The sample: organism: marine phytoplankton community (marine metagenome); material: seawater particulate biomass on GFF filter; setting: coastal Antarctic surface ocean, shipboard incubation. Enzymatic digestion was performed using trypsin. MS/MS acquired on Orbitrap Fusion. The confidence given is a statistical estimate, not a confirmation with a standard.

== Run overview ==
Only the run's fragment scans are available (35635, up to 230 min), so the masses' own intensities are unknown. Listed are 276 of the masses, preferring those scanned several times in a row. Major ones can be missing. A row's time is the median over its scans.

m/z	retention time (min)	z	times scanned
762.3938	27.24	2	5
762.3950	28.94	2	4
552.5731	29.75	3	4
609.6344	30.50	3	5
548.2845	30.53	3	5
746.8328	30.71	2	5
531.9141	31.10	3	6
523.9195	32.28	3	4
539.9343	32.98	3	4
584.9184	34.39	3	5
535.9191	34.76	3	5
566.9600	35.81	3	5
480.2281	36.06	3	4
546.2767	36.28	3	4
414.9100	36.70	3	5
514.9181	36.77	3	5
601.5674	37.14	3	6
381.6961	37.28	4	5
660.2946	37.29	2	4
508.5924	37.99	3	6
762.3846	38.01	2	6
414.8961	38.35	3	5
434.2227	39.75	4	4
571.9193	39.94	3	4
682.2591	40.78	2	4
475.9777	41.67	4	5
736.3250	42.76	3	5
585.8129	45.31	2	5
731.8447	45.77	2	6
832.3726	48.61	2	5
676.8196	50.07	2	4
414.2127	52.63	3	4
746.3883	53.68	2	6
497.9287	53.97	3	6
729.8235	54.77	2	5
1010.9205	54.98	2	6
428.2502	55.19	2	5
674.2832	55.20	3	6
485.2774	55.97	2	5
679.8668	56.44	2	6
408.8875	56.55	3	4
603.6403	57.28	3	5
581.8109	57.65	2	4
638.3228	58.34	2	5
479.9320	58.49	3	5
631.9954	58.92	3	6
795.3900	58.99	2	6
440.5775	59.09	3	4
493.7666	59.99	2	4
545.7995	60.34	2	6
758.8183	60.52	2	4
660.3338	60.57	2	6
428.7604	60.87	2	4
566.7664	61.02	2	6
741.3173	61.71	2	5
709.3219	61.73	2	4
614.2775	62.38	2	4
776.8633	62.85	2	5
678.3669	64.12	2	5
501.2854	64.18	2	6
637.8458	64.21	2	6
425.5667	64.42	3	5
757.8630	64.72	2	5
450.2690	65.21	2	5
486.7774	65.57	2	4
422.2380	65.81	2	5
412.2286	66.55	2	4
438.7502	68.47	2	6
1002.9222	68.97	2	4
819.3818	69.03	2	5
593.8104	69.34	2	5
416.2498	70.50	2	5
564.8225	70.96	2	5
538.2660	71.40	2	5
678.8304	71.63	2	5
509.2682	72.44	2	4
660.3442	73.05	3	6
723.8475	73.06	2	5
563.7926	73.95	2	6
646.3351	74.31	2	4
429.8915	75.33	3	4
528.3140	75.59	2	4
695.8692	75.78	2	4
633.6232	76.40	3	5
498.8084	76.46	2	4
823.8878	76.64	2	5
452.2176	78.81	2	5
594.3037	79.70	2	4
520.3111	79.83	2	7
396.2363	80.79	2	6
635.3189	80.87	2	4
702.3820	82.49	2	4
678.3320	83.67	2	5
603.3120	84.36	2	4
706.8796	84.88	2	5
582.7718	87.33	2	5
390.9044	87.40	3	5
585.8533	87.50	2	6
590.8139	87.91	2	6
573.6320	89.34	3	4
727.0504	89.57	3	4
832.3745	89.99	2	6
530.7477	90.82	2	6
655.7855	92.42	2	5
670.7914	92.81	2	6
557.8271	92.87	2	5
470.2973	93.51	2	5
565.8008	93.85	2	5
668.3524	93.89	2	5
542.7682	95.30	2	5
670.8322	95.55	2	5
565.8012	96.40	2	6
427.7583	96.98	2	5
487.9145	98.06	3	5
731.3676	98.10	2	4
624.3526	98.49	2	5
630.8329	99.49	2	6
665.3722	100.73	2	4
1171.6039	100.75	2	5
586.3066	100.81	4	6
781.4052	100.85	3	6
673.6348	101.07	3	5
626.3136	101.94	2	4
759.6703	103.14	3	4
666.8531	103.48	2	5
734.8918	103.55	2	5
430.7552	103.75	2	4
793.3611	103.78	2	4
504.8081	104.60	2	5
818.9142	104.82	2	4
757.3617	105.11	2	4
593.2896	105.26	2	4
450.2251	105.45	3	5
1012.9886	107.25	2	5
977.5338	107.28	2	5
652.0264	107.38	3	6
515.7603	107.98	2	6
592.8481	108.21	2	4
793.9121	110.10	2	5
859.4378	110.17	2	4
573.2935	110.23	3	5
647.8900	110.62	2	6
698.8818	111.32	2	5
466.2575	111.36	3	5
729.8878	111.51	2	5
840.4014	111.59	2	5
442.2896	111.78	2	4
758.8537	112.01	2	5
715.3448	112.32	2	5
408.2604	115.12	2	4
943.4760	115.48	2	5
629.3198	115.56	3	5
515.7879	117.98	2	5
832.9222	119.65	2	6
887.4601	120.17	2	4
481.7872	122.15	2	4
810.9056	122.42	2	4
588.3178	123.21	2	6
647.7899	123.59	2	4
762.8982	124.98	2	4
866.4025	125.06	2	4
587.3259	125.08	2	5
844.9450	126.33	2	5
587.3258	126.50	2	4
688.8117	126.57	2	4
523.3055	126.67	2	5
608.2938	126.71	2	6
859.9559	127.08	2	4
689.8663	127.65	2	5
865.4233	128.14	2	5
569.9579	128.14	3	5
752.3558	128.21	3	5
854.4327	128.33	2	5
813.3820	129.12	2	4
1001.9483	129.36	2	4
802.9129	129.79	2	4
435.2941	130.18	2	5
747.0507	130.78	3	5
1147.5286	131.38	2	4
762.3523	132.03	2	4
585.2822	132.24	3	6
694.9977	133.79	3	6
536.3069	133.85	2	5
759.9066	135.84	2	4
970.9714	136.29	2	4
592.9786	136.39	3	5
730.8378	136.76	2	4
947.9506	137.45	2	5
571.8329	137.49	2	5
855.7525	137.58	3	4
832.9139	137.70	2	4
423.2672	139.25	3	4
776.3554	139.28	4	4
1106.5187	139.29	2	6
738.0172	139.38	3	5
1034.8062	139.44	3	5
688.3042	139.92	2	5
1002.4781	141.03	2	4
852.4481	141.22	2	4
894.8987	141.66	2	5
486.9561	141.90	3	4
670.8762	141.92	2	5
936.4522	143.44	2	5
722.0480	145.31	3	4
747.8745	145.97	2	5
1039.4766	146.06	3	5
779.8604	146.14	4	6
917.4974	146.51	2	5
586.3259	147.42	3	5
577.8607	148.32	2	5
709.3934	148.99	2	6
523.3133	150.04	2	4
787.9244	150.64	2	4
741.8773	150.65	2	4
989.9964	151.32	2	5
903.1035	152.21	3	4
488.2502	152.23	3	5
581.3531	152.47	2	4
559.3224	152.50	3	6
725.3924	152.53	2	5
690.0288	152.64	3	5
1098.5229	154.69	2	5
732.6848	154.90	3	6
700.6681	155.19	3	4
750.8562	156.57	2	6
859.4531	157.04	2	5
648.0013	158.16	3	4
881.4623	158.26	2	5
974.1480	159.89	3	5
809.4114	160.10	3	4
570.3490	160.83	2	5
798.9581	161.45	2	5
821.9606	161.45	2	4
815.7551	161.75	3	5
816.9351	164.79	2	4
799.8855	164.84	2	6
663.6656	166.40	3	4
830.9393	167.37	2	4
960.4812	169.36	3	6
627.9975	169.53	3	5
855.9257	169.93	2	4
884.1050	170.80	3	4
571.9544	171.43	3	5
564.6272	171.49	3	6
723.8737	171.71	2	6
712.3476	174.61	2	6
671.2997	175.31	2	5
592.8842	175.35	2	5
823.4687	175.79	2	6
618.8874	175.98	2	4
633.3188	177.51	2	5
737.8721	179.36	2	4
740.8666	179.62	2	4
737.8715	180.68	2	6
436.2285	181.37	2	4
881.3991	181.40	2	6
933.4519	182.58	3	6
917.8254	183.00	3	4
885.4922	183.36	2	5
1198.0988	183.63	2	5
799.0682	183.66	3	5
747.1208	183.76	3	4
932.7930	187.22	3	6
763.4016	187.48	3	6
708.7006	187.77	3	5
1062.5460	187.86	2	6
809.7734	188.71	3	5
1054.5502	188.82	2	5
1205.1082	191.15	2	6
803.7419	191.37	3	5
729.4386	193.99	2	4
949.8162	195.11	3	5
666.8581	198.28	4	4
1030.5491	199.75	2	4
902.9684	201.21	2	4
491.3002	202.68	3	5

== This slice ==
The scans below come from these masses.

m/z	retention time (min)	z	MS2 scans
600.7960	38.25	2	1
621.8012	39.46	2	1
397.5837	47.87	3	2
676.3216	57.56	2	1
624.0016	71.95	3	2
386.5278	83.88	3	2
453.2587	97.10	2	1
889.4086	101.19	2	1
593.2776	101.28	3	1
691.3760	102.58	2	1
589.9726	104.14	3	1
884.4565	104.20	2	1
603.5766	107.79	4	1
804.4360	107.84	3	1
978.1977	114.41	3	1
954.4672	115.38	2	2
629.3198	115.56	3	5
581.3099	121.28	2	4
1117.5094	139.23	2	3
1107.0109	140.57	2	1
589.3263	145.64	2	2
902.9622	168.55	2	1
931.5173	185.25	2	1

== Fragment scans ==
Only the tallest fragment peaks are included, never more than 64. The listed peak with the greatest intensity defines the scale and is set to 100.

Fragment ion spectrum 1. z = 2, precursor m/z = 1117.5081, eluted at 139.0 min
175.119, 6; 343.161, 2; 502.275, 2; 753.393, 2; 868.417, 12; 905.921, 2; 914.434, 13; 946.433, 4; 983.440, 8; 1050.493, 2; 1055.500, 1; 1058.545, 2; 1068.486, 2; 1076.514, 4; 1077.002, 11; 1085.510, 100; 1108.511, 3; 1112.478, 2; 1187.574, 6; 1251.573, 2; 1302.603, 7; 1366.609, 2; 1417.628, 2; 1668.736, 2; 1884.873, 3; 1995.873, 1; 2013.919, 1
Sequence: unidentified

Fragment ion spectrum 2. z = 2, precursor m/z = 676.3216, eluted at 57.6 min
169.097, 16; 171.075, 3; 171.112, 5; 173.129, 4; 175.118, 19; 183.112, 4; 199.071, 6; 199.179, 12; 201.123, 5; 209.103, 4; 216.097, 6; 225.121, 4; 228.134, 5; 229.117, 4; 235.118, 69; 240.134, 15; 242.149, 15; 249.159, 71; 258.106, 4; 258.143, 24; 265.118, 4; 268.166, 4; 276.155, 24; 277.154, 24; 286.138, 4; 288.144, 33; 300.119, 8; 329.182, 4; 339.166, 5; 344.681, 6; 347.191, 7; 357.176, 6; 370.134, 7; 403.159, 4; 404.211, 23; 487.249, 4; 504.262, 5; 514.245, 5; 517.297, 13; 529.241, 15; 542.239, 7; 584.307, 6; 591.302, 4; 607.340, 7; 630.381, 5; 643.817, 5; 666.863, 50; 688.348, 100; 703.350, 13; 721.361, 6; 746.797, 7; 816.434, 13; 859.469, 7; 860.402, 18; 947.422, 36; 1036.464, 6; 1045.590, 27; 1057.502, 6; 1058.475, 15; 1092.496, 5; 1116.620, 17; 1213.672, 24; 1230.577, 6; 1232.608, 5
Sequence: YLQSGDPSDLEK
Chance of being right: 90%
Annotated peaks: {"249.159": "a2", "258.143": "y2-H2O", "276.155": "y2", "277.154": "b2", "300.119": "internal DPS", "329.182": "internal LQS", "344.681": "y6^2", "487.249": "y4-NH3", "504.262": "y4", "529.241": "y10-H2O^2", "591.302": "y5", "688.348": "y6", "860.402": "y8", "947.422": "y9", "1058.475": "b10-H2O"}
Probable second peptide in the scan: HPASTVQILGAEK, charge 2, m/z 675.87; its peaks: b2 235.118, y3 347.191, y4 404.211, y5 517.297, y6 630.381, b7 721.361, y10 1045.590, y11 1116.620, y12 1213.672

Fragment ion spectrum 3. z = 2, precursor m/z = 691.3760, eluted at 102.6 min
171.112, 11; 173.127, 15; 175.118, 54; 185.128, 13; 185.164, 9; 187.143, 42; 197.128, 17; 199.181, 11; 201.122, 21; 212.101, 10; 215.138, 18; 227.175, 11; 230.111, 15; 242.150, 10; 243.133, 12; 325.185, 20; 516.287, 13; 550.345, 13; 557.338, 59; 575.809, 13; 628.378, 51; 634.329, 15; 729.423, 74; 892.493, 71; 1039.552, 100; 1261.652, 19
Sequence: ITQFYTAPTAIR
Chance of being right: 99%
Annotated peaks: {"175.118": "y1", "185.128": "internal AI", "187.143": "a2", "197.128": "b2-H2O", "212.101": "internal TQ-H2O", "215.138": "b2", "230.111": "internal TQ", "325.185": "b3-H2O", "557.338": "y5", "628.378": "y6", "729.423": "y7", "892.493": "y8", "1039.552": "y9"}

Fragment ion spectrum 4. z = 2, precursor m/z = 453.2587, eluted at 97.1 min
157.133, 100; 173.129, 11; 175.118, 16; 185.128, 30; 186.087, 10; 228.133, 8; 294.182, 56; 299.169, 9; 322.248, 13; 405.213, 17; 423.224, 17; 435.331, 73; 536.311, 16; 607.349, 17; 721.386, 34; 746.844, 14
Sequence: ALNALEFK
Chance of being right: 99%
Annotated peaks: {"157.133": "a2", "185.128": "b2", "186.087": "internal NA", "228.133": "internal LN", "294.182": "y2", "299.169": "b3", "405.213": "y3-H2O", "423.224": "y3", "536.311": "y4", "607.349": "y5", "721.386": "y6"}

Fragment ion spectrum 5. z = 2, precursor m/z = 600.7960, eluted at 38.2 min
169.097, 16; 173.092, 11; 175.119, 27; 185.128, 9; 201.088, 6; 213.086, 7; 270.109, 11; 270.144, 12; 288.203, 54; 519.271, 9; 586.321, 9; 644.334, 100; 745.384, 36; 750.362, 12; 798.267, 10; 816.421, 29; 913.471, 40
Sequence: EASPATPSGDLR
Chance of being right: 99%
Annotated peaks: {"169.097": "internal PA", "173.092": "a2", "175.119": "y1", "201.088": "b2", "270.109": "b3-H2O", "270.144": "internal PAT", "288.203": "y2", "644.334": "y6", "745.384": "y7", "816.421": "y8", "913.471": "y9"}

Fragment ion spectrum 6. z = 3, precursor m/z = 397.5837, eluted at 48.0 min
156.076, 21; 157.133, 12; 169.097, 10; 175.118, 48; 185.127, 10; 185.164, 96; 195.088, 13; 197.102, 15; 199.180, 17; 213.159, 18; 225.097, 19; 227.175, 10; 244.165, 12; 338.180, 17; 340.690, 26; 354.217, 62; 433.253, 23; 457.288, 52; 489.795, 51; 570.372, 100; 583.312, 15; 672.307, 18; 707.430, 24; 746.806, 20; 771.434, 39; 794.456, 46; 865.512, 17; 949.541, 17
Sequence: VLLASHLGRPK
Chance of being right: 99%
Annotated peaks: {"157.133": "internal LA-CO", "185.127": "internal LA", "185.164": "a2", "197.102": "internal SH-CO", "199.180": "internal LL-CO", "213.159": "b2", "225.097": "internal SH", "227.175": "internal LL", "244.165": "y2", "338.180": "internal SHL", "354.217": "y6^2", "433.253": "y8^2", "457.288": "y4", "489.795": "y9^2", "570.372": "y5", "707.430": "y6", "794.456": "y7"}

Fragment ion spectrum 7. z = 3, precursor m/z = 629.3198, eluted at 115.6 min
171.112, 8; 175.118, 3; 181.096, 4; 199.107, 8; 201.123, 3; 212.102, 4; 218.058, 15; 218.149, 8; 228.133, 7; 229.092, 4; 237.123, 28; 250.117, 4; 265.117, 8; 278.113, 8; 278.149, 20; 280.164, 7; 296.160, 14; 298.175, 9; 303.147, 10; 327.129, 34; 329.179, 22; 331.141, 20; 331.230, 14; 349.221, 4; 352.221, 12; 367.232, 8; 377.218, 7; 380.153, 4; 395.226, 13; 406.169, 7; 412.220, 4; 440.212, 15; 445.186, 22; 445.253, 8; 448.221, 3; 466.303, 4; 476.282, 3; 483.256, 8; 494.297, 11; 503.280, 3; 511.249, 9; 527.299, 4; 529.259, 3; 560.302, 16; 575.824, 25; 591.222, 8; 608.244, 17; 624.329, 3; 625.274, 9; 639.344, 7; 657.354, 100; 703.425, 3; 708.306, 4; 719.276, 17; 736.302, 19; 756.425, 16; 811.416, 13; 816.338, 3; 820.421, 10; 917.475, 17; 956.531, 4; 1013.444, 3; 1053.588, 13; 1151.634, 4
Sequence: C(+57.02)GINYQPPTVVPGGDLAK
Chance of being right: 99%
Annotated peaks: {"171.112": "internal GI", "181.096": "internal PT-H2O", "199.107": "internal PT", "201.123": "y2-NH3", "212.102": "internal PGG", "218.058": "b2", "218.149": "y2", "228.133": "internal IN", "250.117": "internal NY-CO", "278.113": "internal NY", "278.149": "internal PPT-H2O", "280.164": "internal PTV-H2O", "296.160": "internal PPT", "298.175": "internal PTV", "303.147": "a3", "327.129": "internal PGGD", "329.179": "y7^2", "331.141": "b3", "331.230": "y3", "395.226": "internal PPTV", "406.169": "internal NYQ", "440.212": "internal PGGDL", "445.186": "b4", "494.297": "internal PPTVV", "503.280": "y5", "511.249": "internal PGGDLA", "527.299": "y11^2", "560.302": "y6", "575.824": "y12^2", "591.222": "b5-NH3", "608.244": "b5", "639.344": "y7-H2O", "657.354": "y7", "708.306": "a6", "719.276": "b6-NH3", "736.302": "b6", "756.425": "y8", "816.338": "b7-NH3", "956.531": "y10", "1013.444": "b9-H2O", "1053.588": "y11"}

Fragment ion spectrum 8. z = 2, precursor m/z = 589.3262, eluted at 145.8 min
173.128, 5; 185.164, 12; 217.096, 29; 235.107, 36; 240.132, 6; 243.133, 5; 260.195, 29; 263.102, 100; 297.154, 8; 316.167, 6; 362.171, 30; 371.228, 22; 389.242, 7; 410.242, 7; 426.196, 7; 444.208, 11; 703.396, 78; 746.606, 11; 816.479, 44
Sequence: FDVLGGSIELK
Chance of being right: 99%
Annotated peaks: {"235.107": "a2", "243.133": "internal IE", "260.195": "y2", "263.102": "b2", "362.171": "b3", "371.228": "y3-H2O", "389.242": "y3", "703.396": "y7", "816.479": "y8"}

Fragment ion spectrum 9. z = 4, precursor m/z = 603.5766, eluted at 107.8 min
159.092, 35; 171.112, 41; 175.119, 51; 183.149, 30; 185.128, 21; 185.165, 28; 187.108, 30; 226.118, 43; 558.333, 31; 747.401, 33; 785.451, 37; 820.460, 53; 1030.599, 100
Sequence: AVSEM(+15.99)NGHILANKPLYVALAQR
Chance of being right: 60%
Annotated peaks: {"171.112": "b2", "175.119": "y1", "185.128": "internal LA", "187.108": "internal VS", "558.333": "y5", "820.460": "y7", "1030.599": "y9"}

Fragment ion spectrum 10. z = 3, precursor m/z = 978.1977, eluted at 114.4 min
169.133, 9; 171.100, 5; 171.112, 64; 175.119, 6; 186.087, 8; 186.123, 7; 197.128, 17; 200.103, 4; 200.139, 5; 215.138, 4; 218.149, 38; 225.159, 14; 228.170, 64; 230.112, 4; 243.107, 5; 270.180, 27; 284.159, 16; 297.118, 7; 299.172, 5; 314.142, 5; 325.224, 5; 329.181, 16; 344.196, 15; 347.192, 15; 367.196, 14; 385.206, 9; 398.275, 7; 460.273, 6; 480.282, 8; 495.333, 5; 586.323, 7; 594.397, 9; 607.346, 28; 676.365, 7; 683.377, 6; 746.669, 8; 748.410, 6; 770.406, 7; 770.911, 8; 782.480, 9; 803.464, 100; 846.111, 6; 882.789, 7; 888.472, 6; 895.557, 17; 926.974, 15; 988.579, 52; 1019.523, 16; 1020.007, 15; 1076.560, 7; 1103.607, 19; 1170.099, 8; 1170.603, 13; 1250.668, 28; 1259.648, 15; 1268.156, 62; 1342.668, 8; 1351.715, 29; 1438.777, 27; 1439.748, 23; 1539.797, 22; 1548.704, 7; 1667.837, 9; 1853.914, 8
Sequence: VAVKPVSTIGQGQQTSTFDGKPVFLEAK
Chance of being right: 99%
Annotated peaks: {"169.133": "internal PV-CO", "171.112": "b2", "186.087": "internal GQ", "186.123": "internal GK", "197.128": "internal PV", "200.139": "y2-H2O", "215.138": "internal TI", "218.149": "y2", "228.170": "internal VK", "230.112": "internal QT", "243.107": "internal GQG", "270.180": "b3", "284.159": "internal PVS", "299.172": "internal IGQ", "314.142": "internal QGQ", "325.224": "internal VKP", "329.181": "y3-H2O", "344.196": "internal PVF", "347.192": "y3", "385.206": "internal PVST", "398.275": "b4", "460.273": "y4", "495.333": "b5", "586.323": "internal PVFLE", "594.397": "b6", "607.346": "y5", "676.365": "y12^2", "770.406": "y14^2", "770.911": "y14^2 M+1", "782.480": "b8", "803.464": "y7", "888.472": "y25^3", "895.557": "b9", "926.974": "y17^2", "988.579": "y9", "1019.523": "y19^2", "1103.607": "y10", "1170.099": "y22^2", "1170.603": "y22^2 M+1", "1250.668": "y11", "1259.648": "y24-NH3^2", "1268.156": "y24^2", "1351.715": "y12", "1539.797": "y14"}

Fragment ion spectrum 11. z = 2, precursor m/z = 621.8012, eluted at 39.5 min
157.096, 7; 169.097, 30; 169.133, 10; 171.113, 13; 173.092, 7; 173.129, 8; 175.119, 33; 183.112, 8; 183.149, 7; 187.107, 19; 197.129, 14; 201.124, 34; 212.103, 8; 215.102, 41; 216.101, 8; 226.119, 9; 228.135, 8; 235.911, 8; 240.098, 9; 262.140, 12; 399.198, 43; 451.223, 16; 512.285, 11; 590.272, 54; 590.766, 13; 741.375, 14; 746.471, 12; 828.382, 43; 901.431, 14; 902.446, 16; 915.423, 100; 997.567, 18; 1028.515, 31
Sequence: VDISSNDIHDK
Chance of being right: 99%
Annotated peaks: {"173.129": "internal IS-CO", "183.112": "internal IS-H2O", "187.107": "a2", "201.124": "internal IS", "215.102": "b2", "262.140": "y2", "399.198": "y3", "512.285": "y4", "828.382": "y7", "915.423": "y8", "1028.515": "y9"}

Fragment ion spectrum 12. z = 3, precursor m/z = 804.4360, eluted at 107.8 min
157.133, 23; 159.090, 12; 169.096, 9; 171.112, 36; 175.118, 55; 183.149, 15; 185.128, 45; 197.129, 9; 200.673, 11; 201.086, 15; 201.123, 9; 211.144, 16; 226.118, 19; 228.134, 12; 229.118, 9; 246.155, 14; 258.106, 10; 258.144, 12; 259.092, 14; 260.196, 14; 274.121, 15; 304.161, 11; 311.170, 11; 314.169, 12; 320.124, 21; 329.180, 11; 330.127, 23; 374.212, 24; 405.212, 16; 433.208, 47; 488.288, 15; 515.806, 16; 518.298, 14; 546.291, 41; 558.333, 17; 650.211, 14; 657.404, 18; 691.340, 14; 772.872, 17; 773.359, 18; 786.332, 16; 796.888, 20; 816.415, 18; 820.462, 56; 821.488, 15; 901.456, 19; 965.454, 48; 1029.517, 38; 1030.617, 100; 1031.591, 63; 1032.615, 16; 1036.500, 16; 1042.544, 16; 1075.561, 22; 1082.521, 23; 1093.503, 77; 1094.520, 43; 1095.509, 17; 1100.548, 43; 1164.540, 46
Sequence: AVSEM(+15.99)NGHILANKPLYVALAQR
Chance of being right: 90%
Annotated peaks: {"171.112": "b2", "175.118": "y1", "258.144": "b3", "374.212": "y3", "515.806": "y9^2", "558.333": "y5", "657.404": "y6", "691.340": "b13^2", "820.462": "y7"}

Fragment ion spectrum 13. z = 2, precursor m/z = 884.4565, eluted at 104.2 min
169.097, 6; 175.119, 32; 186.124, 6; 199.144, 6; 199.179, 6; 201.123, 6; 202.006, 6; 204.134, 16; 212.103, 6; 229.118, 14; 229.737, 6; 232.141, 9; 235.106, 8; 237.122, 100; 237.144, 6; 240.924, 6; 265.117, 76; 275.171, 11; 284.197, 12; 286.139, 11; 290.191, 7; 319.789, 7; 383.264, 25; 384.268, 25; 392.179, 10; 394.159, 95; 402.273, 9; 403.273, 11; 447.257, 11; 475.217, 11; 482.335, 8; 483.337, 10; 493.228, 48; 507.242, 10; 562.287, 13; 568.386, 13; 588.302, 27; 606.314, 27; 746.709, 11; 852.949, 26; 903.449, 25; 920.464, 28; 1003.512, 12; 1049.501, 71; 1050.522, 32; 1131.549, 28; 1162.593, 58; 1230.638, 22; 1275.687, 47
Sequence: TYEVLIEETKDTAAGK
Chance of being right: 99%
Annotated peaks: {"186.124": "y2-H2O", "201.123": "internal EV-CO", "204.134": "y2", "229.118": "internal EV", "237.122": "a2", "265.117": "b2", "275.171": "y3", "392.179": "internal YEV", "394.159": "b3", "447.257": "y5", "475.217": "b4-H2O", "493.228": "b4", "562.287": "y6", "588.302": "b5-H2O", "606.314": "b5", "903.449": "y9-NH3", "920.464": "y9", "1049.501": "y10", "1162.593": "y11", "1275.687": "y12"}

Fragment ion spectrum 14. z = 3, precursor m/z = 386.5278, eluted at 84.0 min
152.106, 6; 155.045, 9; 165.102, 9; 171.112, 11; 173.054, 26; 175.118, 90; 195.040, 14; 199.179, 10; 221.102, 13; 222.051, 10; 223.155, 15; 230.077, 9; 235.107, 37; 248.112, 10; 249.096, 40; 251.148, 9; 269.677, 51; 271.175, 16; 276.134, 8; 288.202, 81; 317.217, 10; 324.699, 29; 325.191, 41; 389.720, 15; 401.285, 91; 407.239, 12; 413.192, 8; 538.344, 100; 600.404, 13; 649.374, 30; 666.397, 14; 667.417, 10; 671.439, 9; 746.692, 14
Sequence: DGGDFQHILR
Chance of being right: 99%
Annotated peaks: {"155.045": "b2-H2O", "173.054": "b2", "175.118": "y1", "223.155": "internal HI-CO", "230.077": "b3", "251.148": "internal HI", "269.677": "y4^2", "271.175": "y2-NH3", "276.134": "internal FQ", "288.202": "y2", "325.191": "y5-NH3^2", "401.285": "y3", "407.239": "y6^2", "413.192": "internal FQH", "538.344": "y4", "649.374": "y5-NH3", "666.397": "y5"}

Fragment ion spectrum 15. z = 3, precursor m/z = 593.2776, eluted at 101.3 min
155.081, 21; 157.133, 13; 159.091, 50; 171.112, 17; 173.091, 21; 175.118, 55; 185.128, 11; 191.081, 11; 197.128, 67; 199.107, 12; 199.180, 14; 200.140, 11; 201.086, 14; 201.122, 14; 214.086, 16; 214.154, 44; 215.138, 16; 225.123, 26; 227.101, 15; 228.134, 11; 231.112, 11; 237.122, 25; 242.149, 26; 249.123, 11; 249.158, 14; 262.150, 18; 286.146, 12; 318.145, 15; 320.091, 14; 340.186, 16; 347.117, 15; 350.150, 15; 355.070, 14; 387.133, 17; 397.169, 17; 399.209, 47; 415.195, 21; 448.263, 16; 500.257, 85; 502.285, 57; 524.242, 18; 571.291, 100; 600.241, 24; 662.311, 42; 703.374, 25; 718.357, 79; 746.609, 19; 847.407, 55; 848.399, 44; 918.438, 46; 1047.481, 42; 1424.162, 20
Sequence: QLGDM(+15.99)GLEAEFATHSR
Chance of being right: 99%
Annotated peaks: {"155.081": "internal AT-H2O", "171.112": "internal LG", "173.091": "internal AT", "175.118": "y1", "201.086": "internal EA", "214.154": "a2", "225.123": "b2-NH3", "242.149": "b2", "262.150": "y2", "286.146": "y5^2", "318.145": "internal M(+15.99)GL", "320.091": "internal GDM(+15.99)", "397.169": "b4-NH3", "399.209": "y3", "415.195": "y7-H2O^2", "500.257": "y4", "524.242": "y9^2", "571.291": "y5", "600.241": "b6-H2O", "718.357": "y6", "847.407": "y7", "918.438": "y8", "1047.481": "y9"}

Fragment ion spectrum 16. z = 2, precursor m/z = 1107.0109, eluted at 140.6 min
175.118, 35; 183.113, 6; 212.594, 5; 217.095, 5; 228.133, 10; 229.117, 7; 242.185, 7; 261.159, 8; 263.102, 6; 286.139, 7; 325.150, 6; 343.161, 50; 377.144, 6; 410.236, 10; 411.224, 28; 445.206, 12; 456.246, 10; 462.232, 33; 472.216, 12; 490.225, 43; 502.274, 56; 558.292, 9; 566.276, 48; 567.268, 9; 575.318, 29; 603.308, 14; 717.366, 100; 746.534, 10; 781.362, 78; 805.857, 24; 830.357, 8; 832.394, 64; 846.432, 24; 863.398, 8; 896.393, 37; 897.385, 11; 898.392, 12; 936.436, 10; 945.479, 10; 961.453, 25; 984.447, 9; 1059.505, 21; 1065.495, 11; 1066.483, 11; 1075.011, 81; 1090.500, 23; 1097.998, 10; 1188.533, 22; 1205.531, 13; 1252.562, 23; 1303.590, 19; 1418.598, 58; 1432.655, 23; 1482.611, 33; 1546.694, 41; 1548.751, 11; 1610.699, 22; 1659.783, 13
Sequence: GGLDFLKDDENIN(+0.98)SQPFM(+15.99)R
Chance of being right: 95%
Annotated peaks: {"175.118": "y1", "228.133": "b3", "229.117": "internal LD", "242.185": "internal LK", "261.159": "internal FL", "263.102": "internal DF", "286.139": "internal GLD", "325.150": "b4-H2O", "343.161": "b4", "462.232": "a5", "472.216": "b5-H2O", "490.225": "b5", "502.274": "y4-CH4SO", "566.276": "y4", "575.318": "a6", "603.308": "b6", "717.366": "y6-CH4SO", "781.362": "y6", "805.857": "y13^2", "832.394": "y7-CH4SO", "846.432": "b8", "896.393": "y7", "945.479": "y8-CH4SO", "961.453": "b9", "984.447": "y16-H2O^2", "1075.011": "precursor-CH4SO^2", "1090.500": "b10", "1097.998": "precursor-H2O^2", "1252.562": "y10", "1303.590": "y11-CH4SO", "1432.655": "b13", "1482.611": "y12", "1610.699": "y13", "1659.783": "y14-CH4SO"}

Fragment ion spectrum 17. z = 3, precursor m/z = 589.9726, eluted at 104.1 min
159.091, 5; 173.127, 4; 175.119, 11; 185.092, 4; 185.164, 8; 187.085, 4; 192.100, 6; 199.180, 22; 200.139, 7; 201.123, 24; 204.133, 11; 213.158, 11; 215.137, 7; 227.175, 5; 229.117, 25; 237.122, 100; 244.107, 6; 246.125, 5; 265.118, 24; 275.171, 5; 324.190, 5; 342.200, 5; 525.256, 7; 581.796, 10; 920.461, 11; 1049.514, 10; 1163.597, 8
Same neutral mass as scan 13, in a different charge state and at about the same time. Recurring here: scan 13's b2, y2, y3, y9 and y10.
Sequence: TYEVLIEETKDTAAGK
Chance of being right: 90%
Annotated peaks: {"185.164": "internal VL-CO", "199.180": "internal LI-CO", "201.123": "internal EV-CO", "204.133": "y2", "213.158": "internal VL", "227.175": "internal LI", "229.117": "internal EV", "237.122": "a2", "265.118": "b2", "275.171": "y3", "324.190": "internal EVL-H2O", "342.200": "internal EVL", "525.256": "y10^2", "581.796": "y11^2", "920.461": "y9", "1049.514": "y10"}

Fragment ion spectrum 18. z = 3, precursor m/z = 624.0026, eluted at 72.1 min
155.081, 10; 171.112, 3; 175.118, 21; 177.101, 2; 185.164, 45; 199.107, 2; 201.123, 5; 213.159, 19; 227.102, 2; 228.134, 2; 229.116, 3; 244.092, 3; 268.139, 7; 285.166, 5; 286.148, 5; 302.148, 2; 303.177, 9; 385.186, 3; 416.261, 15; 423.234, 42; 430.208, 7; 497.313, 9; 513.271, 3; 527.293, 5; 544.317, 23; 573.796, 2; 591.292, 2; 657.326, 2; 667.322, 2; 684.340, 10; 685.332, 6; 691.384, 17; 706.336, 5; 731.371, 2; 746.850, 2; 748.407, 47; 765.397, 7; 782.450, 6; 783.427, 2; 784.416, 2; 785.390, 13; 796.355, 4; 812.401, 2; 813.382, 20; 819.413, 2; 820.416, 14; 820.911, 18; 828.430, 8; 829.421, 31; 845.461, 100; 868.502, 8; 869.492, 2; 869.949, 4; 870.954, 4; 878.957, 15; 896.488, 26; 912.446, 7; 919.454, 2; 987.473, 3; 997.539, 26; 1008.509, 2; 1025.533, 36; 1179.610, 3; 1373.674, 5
Sequence: IVQRPTSNEPGFQLQR
Chance of being right: 99%
Annotated peaks: {"155.081": "internal PG", "171.112": "internal PT-CO", "175.118": "y1", "185.164": "a2", "199.107": "internal PT", "213.159": "b2", "227.102": "internal EP", "228.134": "internal VQ", "244.092": "internal NE", "285.166": "y2-H2O", "286.148": "y2-NH3", "302.148": "internal PGF", "303.177": "y2", "416.261": "y3", "423.234": "y7^2", "430.208": "internal PGFQ", "497.313": "b4", "513.271": "b9^2", "527.293": "y4-NH3", "544.317": "y4", "691.384": "y5", "748.407": "y6", "765.397": "y13^2", "782.450": "b7", "784.416": "b14^2", "820.416": "y14-H2O^2", "820.911": "y14-NH3^2", "828.430": "y7-NH3", "829.421": "y14^2", "845.461": "y7", "868.502": "a8", "869.949": "y15-H2O^2", "878.957": "y15^2", "896.488": "b8", "997.539": "a9", "1008.509": "b9-NH3", "1025.533": "b9", "1179.610": "b11", "1373.674": "y12"}

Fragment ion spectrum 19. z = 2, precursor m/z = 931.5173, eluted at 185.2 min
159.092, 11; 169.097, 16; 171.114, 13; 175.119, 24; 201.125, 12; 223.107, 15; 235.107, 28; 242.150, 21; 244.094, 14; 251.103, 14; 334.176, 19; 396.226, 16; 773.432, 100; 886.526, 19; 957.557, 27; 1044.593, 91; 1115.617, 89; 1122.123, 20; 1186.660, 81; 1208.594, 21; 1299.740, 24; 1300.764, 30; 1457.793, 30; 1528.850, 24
Sequence: no reliable match

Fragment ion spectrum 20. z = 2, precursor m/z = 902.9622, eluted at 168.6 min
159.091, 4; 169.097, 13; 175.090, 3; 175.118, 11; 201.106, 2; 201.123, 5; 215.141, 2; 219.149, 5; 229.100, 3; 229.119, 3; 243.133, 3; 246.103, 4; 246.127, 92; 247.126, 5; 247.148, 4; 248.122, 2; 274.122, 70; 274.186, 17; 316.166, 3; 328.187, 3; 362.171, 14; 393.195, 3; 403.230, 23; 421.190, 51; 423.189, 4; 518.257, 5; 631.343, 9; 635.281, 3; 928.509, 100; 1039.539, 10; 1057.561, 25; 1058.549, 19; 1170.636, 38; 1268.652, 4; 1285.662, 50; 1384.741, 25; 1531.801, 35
Sequence: C(+71.04)VFVDLEPTVIDEVR
Chance of being right: 75%
Annotated peaks: {"175.118": "y1", "201.123": "internal TV", "215.141": "internal LE-CO", "229.119": "internal DL", "243.133": "internal LE", "246.127": "a2", "274.122": "b2", "274.186": "y2", "328.187": "internal VDL", "362.171": "internal FVD", "393.195": "a3", "403.230": "y3", "421.190": "b3", "518.257": "y4", "631.343": "y5", "635.281": "b5", "928.509": "y8", "1039.539": "y9-H2O", "1057.561": "y9", "1170.636": "y10", "1285.662": "y11", "1384.741": "y12", "1531.801": "y13"}

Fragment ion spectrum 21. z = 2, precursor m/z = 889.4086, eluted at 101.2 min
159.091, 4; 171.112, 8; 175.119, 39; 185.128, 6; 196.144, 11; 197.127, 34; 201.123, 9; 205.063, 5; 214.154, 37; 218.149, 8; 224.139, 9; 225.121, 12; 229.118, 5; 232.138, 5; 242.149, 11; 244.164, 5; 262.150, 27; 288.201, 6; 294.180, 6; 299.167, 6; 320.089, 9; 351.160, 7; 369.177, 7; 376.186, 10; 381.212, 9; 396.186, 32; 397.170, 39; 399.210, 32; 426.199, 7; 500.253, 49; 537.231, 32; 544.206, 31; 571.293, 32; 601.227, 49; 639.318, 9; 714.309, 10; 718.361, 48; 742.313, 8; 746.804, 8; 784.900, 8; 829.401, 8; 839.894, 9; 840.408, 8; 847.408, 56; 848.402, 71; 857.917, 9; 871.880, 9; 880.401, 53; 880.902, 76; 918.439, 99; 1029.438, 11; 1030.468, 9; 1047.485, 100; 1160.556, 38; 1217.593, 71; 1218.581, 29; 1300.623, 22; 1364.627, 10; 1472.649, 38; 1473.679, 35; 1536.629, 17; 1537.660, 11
The same neutral mass as scan 15, at another charge and at about the same time. Recurring here: scan 15's y2, y3, y4, y5, y6, y7, y8 and y9.
Sequence: QLGDM(+15.99)GLEAEFATHSR
Chance of being right: 99%
Annotated peaks: {"171.112": "internal LG", "175.119": "y1", "205.063": "internal M(+15.99)G", "214.154": "a2", "224.139": "b2-H2O", "225.121": "b2-NH3", "242.149": "b2", "262.150": "y2", "299.167": "b3", "320.089": "internal GDM(+15.99)", "396.186": "b4-H2O", "397.170": "b4-NH3", "399.210": "y3", "500.253": "y4", "544.206": "b5-NH3", "571.293": "y5", "601.227": "b6-NH3", "714.309": "b7-NH3", "718.361": "y6", "829.401": "y7-H2O", "847.408": "y7", "880.401": "precursor-H2O^2", "880.902": "precursor-NH3^2", "918.439": "y8", "1030.468": "y9-NH3", "1047.485": "y9", "1160.556": "y10", "1217.593": "y11", "1300.623": "y12-CH4SO", "1364.627": "y12"}

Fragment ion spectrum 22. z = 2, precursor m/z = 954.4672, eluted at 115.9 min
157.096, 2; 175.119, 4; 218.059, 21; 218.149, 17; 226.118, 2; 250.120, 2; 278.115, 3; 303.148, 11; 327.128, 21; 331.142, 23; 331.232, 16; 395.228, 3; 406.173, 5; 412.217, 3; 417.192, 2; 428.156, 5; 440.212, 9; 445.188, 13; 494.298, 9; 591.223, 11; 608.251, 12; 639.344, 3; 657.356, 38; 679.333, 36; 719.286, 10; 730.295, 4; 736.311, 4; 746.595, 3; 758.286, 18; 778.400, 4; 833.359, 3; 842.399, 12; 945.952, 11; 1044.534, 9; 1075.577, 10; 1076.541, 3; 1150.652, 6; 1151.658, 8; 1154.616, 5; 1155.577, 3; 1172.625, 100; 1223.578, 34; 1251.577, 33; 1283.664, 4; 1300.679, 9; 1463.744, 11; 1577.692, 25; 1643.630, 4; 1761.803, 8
Compared with scan 7, this peptide measures about 21.98 Da heavier. Recurring here: that scan's b2, b3, b4, b5, b6, y2 and y3. Shifted by that mass: that scan's y7 to 679.333, y8 to 778.400, y11 to 1075.577.
Sequence: C(+57.02)GINYQPPTVVPGGDLAK and a sodium ion in place of a proton (+21.982 Da), position not fixed by the fragments
Chance of being right: 90%
Annotated peaks: {"218.059": "b2", "218.149": "y2", "226.118": "internal QP", "250.120": "internal NY-CO", "278.115": "internal NY", "303.148": "a3", "331.142": "b3", "331.232": "y3", "395.228": "internal PPTV", "406.173": "internal NYQ", "417.192": "a4", "428.156": "b4-NH3", "445.188": "b4", "494.298": "internal PPTVV", "591.223": "b5-NH3", "608.251": "b5", "679.333": "y7", "719.286": "b6-NH3", "736.311": "b6", "778.400": "y8", "833.359": "b7", "945.952": "precursor-NH3^2", "1075.577": "y11", "1154.616": "y12-H2O", "1172.625": "y12", "1283.664": "y13-NH3", "1300.679": "y13", "1463.744": "y14", "1577.692": "b15", "1761.803": "b17"}

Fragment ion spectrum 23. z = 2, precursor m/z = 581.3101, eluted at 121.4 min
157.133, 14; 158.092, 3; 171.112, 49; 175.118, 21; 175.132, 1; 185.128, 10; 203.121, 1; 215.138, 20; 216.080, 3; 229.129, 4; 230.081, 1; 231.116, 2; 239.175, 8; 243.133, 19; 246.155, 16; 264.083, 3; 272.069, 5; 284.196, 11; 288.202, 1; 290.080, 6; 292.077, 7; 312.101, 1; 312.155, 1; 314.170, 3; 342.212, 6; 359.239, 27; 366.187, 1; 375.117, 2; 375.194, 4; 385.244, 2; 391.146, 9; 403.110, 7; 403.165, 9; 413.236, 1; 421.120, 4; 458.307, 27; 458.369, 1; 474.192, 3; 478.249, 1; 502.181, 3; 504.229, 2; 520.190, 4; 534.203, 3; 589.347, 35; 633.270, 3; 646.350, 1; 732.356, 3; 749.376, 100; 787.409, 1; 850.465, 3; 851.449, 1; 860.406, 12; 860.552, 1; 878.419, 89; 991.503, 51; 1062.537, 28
Sequence: VALEC(+57.02)MVLAR
Chance of being right: 99%
Annotated peaks: {"157.133": "internal AL-CO", "158.092": "y1-NH3", "171.112": "b2", "175.118": "y1", "185.128": "internal AL", "203.121": "internal MV-CO", "215.138": "internal LE-CO", "229.129": "y2-NH3", "231.116": "internal MV", "243.133": "internal LE", "246.155": "y2", "264.083": "internal C(+57.02)M-CO", "272.069": "internal EC(+57.02)-H2O", "284.196": "b3", "290.080": "internal EC(+57.02)", "292.077": "internal C(+57.02)M", "314.170": "internal ALE", "342.212": "y3-NH3", "359.239": "y3", "375.194": "y6^2", "385.244": "a4", "391.146": "internal C(+57.02)MV", "403.110": "internal EC(+57.02)M-H2O", "403.165": "internal LEC(+57.02)", "413.236": "b4", "421.120": "internal EC(+57.02)M", "458.307": "y4", "504.229": "internal C(+57.02)MVL", "520.190": "internal EC(+57.02)MV", "534.203": "internal LEC(+57.02)M", "589.347": "y5", "732.356": "y6-NH3", "749.376": "y6", "860.406": "y7-H2O", "878.419": "y7", "991.503": "y8", "1062.537": "y9"}

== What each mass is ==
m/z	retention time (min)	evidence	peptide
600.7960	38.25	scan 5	EASPATPSGDLR
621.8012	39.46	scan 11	VDISSNDIHDK
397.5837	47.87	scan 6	VLLASHLGRPK
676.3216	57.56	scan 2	YLQSGDPSDLEK
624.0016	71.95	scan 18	IVQRPTSNEPGFQLQR
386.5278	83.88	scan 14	DGGDFQHILR
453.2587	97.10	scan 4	ALNALEFK
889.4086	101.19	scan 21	QLGDM(+15.99)GLEAEFATHSR
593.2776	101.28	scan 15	QLGDM(+15.99)GLEAEFATHSR
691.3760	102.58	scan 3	ITQFYTAPTAIR
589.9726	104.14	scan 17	TYEVLIEETKDTAAGK
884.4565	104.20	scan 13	TYEVLIEETKDTAAGK
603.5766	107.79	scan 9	AVSEM(+15.99)NGHILANKPLYVALAQR (uncertain)
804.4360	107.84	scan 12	AVSEM(+15.99)NGHILANKPLYVALAQR
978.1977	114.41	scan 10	VAVKPVSTIGQGQQTSTFDGKPVFLEAK
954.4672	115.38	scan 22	C(+57.02)GINYQPPTVVPGGDLAK plus a sodium ion in place of a proton (+21.982 Da), site not determined
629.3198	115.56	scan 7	C(+57.02)GINYQPPTVVPGGDLAK
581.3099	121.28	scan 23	VALEC(+57.02)MVLAR
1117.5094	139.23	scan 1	unknown
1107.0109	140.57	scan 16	GGLDFLKDDENIN(+0.98)SQPFM(+15.99)R
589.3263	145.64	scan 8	FDVLGGSIELK
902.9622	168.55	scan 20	C(+71.04)VFVDLEPTVIDEVR (uncertain)
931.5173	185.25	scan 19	unknown